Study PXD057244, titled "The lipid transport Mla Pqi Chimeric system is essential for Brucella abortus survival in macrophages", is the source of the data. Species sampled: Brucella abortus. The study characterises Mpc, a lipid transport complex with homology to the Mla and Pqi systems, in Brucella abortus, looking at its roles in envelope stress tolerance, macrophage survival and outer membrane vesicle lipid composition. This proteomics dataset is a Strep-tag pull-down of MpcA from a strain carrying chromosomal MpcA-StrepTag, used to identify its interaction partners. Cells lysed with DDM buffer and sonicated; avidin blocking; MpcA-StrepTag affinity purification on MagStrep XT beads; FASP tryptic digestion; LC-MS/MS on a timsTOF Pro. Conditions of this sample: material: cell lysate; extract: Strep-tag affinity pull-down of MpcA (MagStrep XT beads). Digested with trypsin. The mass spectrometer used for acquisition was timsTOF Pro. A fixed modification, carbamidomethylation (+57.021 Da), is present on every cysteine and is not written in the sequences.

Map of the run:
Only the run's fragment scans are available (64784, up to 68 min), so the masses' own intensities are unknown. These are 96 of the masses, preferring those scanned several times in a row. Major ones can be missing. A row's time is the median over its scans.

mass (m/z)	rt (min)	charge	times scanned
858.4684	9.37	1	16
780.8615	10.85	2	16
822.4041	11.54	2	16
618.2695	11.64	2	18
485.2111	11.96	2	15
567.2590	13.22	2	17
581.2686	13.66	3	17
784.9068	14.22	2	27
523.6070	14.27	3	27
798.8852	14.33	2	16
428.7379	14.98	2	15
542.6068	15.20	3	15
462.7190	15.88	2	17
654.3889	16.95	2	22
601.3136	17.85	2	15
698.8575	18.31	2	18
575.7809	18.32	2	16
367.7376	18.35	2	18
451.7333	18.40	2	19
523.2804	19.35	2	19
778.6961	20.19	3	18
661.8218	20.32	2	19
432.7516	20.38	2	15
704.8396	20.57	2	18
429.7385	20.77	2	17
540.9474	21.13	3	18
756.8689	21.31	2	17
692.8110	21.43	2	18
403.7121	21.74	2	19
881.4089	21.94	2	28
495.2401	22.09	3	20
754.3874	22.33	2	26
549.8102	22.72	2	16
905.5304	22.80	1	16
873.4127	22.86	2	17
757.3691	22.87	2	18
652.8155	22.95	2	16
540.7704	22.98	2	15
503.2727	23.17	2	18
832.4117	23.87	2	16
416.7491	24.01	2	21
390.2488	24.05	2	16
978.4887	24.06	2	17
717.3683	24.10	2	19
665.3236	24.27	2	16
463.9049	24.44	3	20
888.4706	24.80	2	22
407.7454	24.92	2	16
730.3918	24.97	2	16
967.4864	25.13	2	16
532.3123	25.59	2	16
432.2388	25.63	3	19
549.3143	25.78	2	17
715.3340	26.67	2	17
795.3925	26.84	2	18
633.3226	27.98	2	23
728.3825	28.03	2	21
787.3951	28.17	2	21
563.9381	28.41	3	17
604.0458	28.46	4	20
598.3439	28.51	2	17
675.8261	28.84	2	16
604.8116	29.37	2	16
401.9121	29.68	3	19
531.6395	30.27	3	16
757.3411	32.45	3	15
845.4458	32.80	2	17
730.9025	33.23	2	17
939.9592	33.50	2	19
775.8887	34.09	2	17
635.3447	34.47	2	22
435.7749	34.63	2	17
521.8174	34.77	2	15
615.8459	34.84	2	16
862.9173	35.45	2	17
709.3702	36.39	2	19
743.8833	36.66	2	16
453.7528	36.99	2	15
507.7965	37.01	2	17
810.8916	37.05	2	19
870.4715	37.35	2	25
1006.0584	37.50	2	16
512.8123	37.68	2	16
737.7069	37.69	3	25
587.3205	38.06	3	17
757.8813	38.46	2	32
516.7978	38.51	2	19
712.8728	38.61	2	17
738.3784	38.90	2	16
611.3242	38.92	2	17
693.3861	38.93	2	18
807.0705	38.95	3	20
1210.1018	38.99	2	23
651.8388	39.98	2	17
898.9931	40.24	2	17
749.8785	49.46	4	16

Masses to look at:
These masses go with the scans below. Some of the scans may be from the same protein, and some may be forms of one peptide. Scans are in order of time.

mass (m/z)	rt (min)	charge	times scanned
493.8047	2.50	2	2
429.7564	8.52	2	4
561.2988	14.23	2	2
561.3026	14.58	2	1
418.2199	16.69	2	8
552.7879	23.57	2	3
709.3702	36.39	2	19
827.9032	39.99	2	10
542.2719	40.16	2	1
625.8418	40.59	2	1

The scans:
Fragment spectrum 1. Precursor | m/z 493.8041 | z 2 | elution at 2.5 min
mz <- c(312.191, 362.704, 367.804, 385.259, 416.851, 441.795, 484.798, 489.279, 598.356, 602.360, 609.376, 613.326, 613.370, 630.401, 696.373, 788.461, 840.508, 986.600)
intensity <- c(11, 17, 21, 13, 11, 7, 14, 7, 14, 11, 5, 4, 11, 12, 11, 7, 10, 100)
Peaks accounted for:
602.360: y5
385.259: b4
613.370: b6 +LD
840.508: b8 +QV
362.704: b7-NH3++
484.798: prec-H2O++
986.600: prec
Interpretation: KAGKLDQVK [strong]

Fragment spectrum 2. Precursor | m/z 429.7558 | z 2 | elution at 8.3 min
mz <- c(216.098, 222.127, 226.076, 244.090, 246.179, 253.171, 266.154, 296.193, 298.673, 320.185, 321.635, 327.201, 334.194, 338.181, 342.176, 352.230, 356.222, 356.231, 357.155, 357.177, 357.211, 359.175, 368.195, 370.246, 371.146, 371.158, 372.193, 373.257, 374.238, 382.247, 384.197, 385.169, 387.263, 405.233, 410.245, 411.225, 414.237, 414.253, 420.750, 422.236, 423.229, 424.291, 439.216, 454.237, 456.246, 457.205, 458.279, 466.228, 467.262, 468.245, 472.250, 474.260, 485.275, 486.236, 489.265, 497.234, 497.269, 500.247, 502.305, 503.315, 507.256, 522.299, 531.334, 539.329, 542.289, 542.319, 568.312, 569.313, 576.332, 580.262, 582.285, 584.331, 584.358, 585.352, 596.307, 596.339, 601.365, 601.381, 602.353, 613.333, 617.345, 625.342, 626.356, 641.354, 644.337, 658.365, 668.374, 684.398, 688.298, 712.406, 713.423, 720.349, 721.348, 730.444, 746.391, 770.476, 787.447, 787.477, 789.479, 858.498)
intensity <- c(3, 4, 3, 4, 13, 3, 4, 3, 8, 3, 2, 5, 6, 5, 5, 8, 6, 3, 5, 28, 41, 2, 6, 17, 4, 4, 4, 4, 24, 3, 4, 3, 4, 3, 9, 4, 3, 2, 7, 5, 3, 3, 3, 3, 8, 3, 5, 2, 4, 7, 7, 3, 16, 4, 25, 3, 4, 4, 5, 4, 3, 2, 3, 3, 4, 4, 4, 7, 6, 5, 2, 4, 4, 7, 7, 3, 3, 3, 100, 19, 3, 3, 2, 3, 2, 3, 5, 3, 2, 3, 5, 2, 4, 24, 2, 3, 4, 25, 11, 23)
Relative to scan 1, this peptide measures about 128.10 Da lighter. Recurring here: that scan's y5. Moved by the same mass: that scan's b6 to 485.275 (b5 here), b8 to 712.406 (b7 here).
Peaks accounted for:
246.179: y2 +VK
374.238: y3 +Q
489.265: y4 +D
602.353: y5 +L
730.444: y6 +K
787.477: y7 +G
370.246: b4
485.275: b5 +D
613.333: b6 +Q
712.406: b7 +V
356.231: y3-H2O
357.211: y3-NH3
584.331: y5-H2O
713.423: y6-NH3
352.230: b4-H2O
467.262: b5-H2O
468.245: b5-NH3
596.307: b6-NH3
420.750: prec-H2O++
357.177: int. LDQ
414.237: int. GKLD
456.246: int. LDQV
Interpretation: AGKLDQVK [very strong]

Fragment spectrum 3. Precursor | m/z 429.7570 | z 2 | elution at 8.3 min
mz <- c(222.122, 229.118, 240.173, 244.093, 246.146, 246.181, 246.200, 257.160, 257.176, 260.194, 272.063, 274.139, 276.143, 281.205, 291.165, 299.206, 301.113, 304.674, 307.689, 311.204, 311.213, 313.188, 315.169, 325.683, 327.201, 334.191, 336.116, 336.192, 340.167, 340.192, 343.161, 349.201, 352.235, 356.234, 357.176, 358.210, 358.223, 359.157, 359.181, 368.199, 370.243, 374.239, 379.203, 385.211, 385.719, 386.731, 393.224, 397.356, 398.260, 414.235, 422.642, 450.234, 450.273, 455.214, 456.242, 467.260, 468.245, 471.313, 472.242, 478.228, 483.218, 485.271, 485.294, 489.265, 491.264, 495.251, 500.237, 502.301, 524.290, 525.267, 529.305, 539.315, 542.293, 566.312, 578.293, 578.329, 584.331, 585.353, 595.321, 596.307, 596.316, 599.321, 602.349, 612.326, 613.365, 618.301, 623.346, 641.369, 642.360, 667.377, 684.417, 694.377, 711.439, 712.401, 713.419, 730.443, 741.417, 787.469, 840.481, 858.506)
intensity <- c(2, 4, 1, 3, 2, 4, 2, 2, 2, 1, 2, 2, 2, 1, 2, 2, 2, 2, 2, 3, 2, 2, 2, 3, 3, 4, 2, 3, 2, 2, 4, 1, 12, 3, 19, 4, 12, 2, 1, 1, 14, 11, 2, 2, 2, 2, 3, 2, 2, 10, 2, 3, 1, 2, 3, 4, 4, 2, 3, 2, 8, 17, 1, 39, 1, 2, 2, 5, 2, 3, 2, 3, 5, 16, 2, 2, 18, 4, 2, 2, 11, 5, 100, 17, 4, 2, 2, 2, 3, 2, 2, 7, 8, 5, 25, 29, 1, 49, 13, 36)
The same precursor as scan 2 and at about the same time. Shared peaks include scan 2's b5, b7, y2, y3, y4, y5, y6 and y7.
Peaks accounted for:
246.181: y2 +VK
374.239: y3 +Q
489.265: y4 +D
602.349: y5 +L
730.443: y6 +K
787.469: y7 +G
257.160: b3 +AGK
370.243: b4 +L
485.271: b5 +D
712.401: b7 +QV
472.242: y4-NH3
713.419: y6-NH3
385.719: y7-NH3++
352.235: b4-H2O
467.260: b5-H2O
468.245: b5-NH3
595.321: b6-H2O
596.307: b6-NH3
858.506: prec
229.118: int. LD
244.093: int. DQ
299.206: int. GKL
343.161: int. DQV
357.176: int. LDQ
414.235: int. GKLD
456.242: int. LDQV
Interpretation: AGKLDQVK [very strong]

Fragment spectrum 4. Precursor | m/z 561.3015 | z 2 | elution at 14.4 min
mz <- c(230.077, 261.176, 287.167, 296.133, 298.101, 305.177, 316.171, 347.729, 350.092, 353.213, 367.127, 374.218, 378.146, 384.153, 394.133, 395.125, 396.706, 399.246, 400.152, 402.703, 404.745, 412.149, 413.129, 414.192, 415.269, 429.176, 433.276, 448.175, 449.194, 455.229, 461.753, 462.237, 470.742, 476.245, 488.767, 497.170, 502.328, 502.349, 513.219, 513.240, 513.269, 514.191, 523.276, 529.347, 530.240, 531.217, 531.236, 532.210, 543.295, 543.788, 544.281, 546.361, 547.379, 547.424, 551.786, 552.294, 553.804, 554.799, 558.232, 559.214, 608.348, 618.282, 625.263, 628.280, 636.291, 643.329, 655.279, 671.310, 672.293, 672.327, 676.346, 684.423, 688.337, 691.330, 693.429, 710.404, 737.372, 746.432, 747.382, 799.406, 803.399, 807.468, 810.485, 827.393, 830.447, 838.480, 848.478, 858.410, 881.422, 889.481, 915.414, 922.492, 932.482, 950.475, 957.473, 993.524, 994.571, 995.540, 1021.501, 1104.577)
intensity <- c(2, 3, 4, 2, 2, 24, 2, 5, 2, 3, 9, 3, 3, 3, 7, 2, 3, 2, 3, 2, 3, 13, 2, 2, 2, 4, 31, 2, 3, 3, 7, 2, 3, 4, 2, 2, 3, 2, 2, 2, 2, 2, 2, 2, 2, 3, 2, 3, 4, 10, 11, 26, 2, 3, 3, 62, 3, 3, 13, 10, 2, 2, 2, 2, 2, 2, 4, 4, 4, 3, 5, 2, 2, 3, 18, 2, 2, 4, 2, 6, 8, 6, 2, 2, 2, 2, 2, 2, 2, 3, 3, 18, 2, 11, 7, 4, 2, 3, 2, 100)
Peaks accounted for:
305.177: y3 +TGK
433.276: y4 +K
546.361: y5 +I
693.429: y6 +F
807.468: y7 +N
922.492: y8 +D
461.753: y8++
993.524: y9 +A
429.176: b4
287.167: y3-H2O
415.269: y4-H2O
488.767: y9-NH3++
298.101: b3-NH3
412.149: b4-NH3
558.232: b5-H2O
559.214: b5-NH3
671.310: b6-H2O
672.293: b6-NH3
799.406: b7-H2O
957.473: b9-H2O
552.294: prec-H2O++
230.077: int. DN
Interpretation: QADNFIKTGK [very strong]

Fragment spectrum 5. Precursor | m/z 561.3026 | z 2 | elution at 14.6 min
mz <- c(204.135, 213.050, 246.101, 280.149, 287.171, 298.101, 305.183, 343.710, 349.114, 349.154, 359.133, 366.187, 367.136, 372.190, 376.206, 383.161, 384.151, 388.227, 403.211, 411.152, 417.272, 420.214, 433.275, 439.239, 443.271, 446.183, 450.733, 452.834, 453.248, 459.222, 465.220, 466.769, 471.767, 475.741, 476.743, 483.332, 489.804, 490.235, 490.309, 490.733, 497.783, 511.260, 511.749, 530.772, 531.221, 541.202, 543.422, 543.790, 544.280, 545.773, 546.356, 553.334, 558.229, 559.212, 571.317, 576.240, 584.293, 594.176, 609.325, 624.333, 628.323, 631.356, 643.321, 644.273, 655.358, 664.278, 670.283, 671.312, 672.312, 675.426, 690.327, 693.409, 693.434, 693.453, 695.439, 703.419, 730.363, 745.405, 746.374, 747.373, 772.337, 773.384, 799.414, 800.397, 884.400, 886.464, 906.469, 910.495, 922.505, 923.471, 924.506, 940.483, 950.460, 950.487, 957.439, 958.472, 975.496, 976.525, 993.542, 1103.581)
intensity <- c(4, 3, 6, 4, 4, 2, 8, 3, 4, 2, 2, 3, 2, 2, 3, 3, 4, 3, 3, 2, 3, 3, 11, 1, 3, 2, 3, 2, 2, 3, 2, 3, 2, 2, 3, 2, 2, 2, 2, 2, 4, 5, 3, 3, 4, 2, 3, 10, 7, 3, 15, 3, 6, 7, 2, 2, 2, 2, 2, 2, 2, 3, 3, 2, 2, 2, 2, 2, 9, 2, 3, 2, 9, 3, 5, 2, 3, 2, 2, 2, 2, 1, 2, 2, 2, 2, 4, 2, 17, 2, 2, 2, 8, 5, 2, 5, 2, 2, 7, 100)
The same precursor as scan 4 and at about the same time. Recurring here: scan 4's y3, y4, y6, y8 and y9.
Peaks accounted for:
204.135: y2 +GK
305.183: y3 +T
433.275: y4 +K
693.434: y6 +FI
922.505: y8 +DN
993.542: y9 +A
576.240: b5
975.496: b9
287.171: y3-H2O
675.426: y6-H2O
453.248: y8-NH3++
976.525: y9-NH3
298.101: b3-NH3
558.229: b5-H2O
559.212: b5-NH3
671.312: b6-H2O
799.414: b7-H2O
800.397: b7-NH3
450.733: b8-H2O++
958.472: b9-NH3
490.235: int. DNFI
Interpretation: QADNFIKTGK [very strong]

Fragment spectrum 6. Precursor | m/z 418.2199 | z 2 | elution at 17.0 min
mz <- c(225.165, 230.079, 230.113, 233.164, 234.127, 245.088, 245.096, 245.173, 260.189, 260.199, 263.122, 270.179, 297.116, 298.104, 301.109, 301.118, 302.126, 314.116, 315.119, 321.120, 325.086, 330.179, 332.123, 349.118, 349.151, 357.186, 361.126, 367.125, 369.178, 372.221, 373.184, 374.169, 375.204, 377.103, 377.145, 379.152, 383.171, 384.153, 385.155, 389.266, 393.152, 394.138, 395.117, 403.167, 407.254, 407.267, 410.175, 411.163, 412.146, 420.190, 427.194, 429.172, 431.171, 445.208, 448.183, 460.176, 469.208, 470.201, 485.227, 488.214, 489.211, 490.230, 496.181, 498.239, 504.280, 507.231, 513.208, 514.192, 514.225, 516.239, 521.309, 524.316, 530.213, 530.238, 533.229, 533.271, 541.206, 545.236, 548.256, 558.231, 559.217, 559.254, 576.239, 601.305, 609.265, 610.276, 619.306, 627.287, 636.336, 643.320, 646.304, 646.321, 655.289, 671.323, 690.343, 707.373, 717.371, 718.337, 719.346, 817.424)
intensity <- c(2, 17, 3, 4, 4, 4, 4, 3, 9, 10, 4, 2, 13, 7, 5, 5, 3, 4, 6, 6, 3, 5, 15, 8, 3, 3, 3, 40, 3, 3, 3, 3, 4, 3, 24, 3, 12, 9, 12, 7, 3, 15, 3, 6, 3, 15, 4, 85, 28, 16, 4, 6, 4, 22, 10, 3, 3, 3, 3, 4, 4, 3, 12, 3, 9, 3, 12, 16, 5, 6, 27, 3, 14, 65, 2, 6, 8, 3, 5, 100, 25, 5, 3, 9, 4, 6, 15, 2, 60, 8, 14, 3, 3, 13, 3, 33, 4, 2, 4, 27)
Relative to scan 4, the neutral mass is about 286.16 Da lighter. Shared peaks include scan 4's b4. Shifted by that mass: scan 4's y5 to 260.199 (y2 here), y6 to 407.267 (y3 here), y7 to 521.309 (y4 here), y8 to 636.336 (y5 here), y9 to 707.373 (y6 here).
Peaks accounted for:
260.199: y2 +IK
407.267: y3 +F
521.309: y4 +N
636.336: y5 +D
707.373: y6 +A
429.172: b4
576.239: b5 +F
504.280: y4-NH3
619.306: y5-NH3
690.343: y6-NH3
297.116: b3-H2O
298.104: b3-NH3
411.163: b4-H2O
412.146: b4-NH3
558.231: b5-H2O
559.217: b5-NH3
671.323: b6-H2O
230.079: int. DN
375.204: int. NFI
377.145: int. DNF
448.183: int. ADNF
490.230: int. DNFI
Interpretation: QADNFIK [very strong]

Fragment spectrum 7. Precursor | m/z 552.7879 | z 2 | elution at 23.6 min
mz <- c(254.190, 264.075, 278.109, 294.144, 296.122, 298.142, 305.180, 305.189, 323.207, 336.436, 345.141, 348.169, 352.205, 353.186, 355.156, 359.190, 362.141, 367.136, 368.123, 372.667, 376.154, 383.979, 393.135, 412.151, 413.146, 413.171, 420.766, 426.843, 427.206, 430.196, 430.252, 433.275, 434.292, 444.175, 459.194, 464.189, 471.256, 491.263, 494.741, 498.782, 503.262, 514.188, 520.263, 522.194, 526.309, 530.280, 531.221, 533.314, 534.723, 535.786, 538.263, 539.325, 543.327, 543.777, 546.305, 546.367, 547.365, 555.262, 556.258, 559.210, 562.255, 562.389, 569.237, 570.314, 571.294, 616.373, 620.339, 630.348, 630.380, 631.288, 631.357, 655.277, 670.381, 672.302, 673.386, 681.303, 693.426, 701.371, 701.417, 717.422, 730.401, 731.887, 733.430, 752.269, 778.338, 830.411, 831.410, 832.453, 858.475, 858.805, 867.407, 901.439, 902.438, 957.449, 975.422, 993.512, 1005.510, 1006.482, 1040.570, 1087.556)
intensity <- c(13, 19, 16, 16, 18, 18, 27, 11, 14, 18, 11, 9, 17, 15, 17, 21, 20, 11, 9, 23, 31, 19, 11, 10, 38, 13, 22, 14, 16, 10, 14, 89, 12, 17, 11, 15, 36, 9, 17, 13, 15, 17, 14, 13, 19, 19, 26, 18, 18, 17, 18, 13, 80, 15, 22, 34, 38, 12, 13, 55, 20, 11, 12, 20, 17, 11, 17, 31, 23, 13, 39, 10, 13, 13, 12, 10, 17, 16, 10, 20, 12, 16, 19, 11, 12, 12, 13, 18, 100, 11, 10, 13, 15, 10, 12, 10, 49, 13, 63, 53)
Relative to scan 4, this peptide measures about 17.03 Da lighter. Shared peaks include scan 4's y3, y4, y5 and y6. Shifted by that mass: scan 4's b4 to 412.151.
Peaks accounted for:
305.180: y3 +TGK
433.275: y4 +K
546.367: y5 +I
693.426: y6 +F
412.151: b4
559.210: b5 +F
672.302: b6 +I
901.439: b8 +KT
655.277: b6-NH3
531.221: a5
543.777: prec-H2O++
902.438: b8 13C
Interpretation: (-17.03)-QADNFIKTGK [strong]

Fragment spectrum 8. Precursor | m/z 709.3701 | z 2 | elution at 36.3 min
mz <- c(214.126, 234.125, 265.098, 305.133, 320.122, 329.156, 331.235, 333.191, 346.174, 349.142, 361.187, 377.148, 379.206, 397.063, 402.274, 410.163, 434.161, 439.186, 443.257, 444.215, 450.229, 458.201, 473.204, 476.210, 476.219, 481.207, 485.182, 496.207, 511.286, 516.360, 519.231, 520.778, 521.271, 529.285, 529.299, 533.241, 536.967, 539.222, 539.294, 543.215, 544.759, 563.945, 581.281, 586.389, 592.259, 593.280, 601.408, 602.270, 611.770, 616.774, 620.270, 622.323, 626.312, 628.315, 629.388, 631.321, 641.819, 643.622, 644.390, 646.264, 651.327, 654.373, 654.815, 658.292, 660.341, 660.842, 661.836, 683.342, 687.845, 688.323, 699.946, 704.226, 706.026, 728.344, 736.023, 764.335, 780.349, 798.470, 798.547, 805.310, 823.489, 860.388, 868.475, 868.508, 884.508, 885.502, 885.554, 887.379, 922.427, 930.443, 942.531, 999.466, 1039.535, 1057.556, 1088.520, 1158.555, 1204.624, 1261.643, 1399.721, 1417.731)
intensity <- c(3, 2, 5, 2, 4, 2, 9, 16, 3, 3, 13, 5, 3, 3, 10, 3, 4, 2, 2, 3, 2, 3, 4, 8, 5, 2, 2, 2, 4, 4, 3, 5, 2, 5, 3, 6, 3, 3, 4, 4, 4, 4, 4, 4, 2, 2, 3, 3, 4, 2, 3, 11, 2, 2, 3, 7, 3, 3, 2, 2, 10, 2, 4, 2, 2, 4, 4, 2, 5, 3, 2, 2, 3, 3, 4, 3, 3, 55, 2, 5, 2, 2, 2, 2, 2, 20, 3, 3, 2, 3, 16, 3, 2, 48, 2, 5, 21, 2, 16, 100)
Peaks accounted for:
331.235: y3 +AIK
402.274: y4 +A
586.389: y6 +AI
798.470: y8 +PD
885.502: y9 +S
443.257: y9++
942.531: y10 +G
1057.556: y11 +D
529.285: y11++
1204.624: y12 +F
1261.643: y13 +G
631.321: y13++
361.187: b4
476.210: b5 +D
533.241: b6 +G
620.270: b7 +S
1158.555: b13
868.475: y9-NH3
1039.535: y11-H2O
622.323: y13-H2O++
651.327: y14-NH3++
458.201: b5-H2O
333.191: a4
1417.731: prec
377.148: int. GGFD
Interpretation: VGGFDGSPDAIAAIK [very strong]

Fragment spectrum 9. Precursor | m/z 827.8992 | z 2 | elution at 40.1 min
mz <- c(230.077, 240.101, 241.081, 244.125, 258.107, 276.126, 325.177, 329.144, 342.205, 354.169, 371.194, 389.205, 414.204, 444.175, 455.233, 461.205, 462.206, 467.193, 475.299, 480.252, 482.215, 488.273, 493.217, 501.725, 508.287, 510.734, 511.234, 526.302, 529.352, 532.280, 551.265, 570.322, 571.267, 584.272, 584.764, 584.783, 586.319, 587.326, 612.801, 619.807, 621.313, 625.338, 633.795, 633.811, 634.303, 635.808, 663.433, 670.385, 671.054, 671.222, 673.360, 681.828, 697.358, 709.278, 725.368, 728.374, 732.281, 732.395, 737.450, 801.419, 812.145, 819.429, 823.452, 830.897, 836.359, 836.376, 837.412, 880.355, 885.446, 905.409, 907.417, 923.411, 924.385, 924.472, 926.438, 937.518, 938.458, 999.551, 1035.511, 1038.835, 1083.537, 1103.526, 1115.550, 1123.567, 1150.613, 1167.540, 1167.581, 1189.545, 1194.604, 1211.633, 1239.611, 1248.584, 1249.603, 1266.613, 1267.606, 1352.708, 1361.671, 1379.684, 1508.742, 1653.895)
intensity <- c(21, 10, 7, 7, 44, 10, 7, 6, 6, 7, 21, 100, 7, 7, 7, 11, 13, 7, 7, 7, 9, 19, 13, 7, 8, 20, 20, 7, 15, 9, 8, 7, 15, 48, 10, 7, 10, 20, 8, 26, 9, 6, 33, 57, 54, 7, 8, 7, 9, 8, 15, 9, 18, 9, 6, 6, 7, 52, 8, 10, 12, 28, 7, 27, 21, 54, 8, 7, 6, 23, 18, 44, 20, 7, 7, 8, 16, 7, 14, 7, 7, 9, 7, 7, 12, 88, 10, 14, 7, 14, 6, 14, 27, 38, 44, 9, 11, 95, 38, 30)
Peaks accounted for:
389.205: y3 +LEQ
488.273: y4 +V
732.395: y6 +PF
819.429: y7 +S
1083.537: y9 +YT
1211.633: y10 +K
230.077: b2 +DN
329.144: b3 +V
444.175: b4 +D
836.376: b7 +KYT
923.411: b8 +S
462.206: b8++
510.734: b9++ +P
1167.540: b10 +F
584.272: b10++
1266.613: b11 +V
633.811: b11++
1379.684: b12 +L
1508.742: b13 +E
258.107: y2-H2O
371.194: y3-H2O
801.419: y7-H2O
1194.604: y10-NH3
905.409: b8-H2O
501.725: b9-H2O++
1248.584: b11-H2O
1361.671: b12-H2O
681.828: b12-NH3++
342.205: int. VLE
511.234: b9++ 13C
1267.606: b11 13C
Interpretation: DNVDKYTSPFVLEQ [very strong]

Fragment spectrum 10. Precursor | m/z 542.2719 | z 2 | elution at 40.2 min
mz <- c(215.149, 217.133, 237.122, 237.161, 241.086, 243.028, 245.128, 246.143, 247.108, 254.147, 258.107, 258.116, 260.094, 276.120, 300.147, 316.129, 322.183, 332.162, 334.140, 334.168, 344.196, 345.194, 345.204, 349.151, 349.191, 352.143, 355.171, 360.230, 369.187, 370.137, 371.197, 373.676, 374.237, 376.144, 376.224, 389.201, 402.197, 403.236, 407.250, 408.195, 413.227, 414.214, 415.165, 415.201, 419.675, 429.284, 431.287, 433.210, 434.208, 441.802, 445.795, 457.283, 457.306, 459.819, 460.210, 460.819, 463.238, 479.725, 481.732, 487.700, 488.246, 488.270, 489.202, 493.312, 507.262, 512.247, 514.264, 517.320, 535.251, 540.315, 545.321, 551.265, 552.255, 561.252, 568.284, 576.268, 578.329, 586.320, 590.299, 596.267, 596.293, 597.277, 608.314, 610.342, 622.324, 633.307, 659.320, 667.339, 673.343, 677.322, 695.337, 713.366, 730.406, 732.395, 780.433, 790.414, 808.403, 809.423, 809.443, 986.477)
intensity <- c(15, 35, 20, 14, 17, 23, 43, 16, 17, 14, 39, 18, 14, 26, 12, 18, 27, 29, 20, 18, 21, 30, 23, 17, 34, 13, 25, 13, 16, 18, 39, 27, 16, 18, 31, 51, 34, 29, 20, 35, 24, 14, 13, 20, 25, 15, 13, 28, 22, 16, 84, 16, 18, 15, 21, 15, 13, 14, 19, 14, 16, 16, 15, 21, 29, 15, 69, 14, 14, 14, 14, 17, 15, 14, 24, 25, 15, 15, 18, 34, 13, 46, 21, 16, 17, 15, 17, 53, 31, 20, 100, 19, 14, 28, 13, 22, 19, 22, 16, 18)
Compared with scan 9, the neutral mass is about 571.25 Da lighter. Recurring here: scan 9's y3, y4 and y6.
Peaks accounted for:
276.120: y2 +EQ
389.201: y3 +L
488.270: y4 +V
732.395: y6 +PF
596.267: b5
695.337: b6 +V
258.107: y2-H2O
371.197: y3-H2O
247.108: b2-H2O
334.140: b3-H2O
677.322: b6-H2O
790.414: b7-H2O
237.122: a2
667.339: a6
Interpretation: YTSPFVLEQ [very strong]

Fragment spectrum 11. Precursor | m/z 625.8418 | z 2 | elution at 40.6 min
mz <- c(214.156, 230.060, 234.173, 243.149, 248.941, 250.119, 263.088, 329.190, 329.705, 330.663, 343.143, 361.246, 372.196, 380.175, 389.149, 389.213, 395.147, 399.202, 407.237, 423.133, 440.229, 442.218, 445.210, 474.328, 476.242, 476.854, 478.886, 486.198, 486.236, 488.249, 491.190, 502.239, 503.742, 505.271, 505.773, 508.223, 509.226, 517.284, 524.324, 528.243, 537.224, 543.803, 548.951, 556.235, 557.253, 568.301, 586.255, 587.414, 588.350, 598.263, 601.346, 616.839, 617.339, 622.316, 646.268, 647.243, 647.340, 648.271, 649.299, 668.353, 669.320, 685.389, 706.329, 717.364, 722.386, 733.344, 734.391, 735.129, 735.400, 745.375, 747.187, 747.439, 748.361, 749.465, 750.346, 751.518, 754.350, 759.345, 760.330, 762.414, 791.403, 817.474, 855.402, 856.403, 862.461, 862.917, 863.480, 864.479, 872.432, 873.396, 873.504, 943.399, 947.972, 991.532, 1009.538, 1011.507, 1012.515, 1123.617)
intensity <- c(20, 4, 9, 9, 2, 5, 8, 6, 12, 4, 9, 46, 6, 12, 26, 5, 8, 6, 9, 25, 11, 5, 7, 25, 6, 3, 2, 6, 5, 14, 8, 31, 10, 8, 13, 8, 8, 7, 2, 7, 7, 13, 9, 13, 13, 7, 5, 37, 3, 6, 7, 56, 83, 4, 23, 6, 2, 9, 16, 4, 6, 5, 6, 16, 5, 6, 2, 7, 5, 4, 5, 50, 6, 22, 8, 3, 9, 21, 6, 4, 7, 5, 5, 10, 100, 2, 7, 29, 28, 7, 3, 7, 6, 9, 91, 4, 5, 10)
Peaks accounted for:
361.246: y3 +ITK
474.328: y4 +L
587.414: y5 +I
747.439: y6 +C
862.461: y7 +D
1009.538: y8 +F
505.271: y8++
389.213: b3 +QLF
991.532: y8-H2O
372.196: b3-NH3
486.236: b4-H2O
646.268: b5-H2O
647.243: b5-NH3
759.345: b6-H2O
760.330: b6-NH3
872.432: b7-H2O
214.156: a2
616.839: prec-H2O++
617.339: prec-NH3++
389.149: int. DCI
423.133: int. FDC
Interpretation: QLFDCILITK [very strong]

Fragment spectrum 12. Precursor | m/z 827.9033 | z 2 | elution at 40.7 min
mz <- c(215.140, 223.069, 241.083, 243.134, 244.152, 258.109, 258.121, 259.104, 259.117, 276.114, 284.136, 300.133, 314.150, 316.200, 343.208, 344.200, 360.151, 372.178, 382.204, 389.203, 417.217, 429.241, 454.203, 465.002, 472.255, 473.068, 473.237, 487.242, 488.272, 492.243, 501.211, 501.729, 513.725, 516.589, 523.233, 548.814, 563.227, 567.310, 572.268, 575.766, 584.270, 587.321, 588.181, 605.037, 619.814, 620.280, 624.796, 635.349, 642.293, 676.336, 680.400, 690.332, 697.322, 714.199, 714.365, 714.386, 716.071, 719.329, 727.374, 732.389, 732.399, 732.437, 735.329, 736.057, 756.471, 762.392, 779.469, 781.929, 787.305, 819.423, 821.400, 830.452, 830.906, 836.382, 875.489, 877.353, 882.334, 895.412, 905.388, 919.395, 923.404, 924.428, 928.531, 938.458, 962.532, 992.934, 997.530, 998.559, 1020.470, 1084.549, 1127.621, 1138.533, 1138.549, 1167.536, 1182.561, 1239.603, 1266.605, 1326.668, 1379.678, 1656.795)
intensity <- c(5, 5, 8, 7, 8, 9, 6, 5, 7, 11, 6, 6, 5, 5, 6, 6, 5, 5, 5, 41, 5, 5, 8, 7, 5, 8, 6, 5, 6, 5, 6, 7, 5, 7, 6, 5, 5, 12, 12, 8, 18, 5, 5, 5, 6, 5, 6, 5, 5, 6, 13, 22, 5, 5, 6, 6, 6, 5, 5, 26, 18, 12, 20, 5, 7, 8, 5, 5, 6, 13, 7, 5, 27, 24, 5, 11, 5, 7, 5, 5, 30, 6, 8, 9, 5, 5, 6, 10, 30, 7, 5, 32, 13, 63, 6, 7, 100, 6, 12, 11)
The same precursor as scan 9. The peaks in common include that scan's b10, b10++, b11, b12, y3, y4, y6 and y7.
Peaks accounted for:
276.114: y2 +EQ
389.203: y3 +L
488.272: y4 +V
635.349: y5 +F
732.389: y6 +P
819.423: y7 +S
1326.668: y11
572.268: b5
735.329: b6 +Y
836.382: b7 +T
923.404: b8 +S
1020.470: b9 +P
1167.536: b10 +F
584.270: b10++
1266.605: b11 +V
1379.678: b12 +L
258.109: y2-H2O
372.178: y3-NH3
714.386: y6-H2O
905.388: b8-H2O
501.729: b9-H2O++
575.766: b10-NH3++
624.796: b11-H2O++
895.412: a8
215.140: int. LE-CO
243.134: int. LE
344.200: int. PFV
Interpretation: DNVDKYTSPFVLEQ [very strong]

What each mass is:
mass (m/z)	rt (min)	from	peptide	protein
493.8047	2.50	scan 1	KAGKLDQVK	rbsB-2
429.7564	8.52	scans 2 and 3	AGKLDQVK	rbsB-2
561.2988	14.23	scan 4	QADNFIKTGK	rbsB-2
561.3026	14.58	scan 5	QADNFIKTGK	rbsB-2
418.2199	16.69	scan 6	QADNFIK	rbsB-2
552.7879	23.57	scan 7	(-17.03)-QADNFIKTGK	rbsB-2
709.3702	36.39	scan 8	VGGFDGSPDAIAAIK	rbsB-2
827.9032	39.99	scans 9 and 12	DNVDKYTSPFVLEQ	rbsB-2
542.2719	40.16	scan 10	YTSPFVLEQ	rbsB-2
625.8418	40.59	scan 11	QLFDCILITK	rbsB-2

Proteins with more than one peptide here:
- Scans 1, 2, 3, 4, 5, 6, 7, 8, 9, 10, 11 and 12: 8 peptides of RbsB-2, ribose ABC transporter, periplasmic D-ribose-binding protein (rbsB-2, Q578Y0). These scans cover residues 230-253, 275-284 and 292-315 of its 315 residues.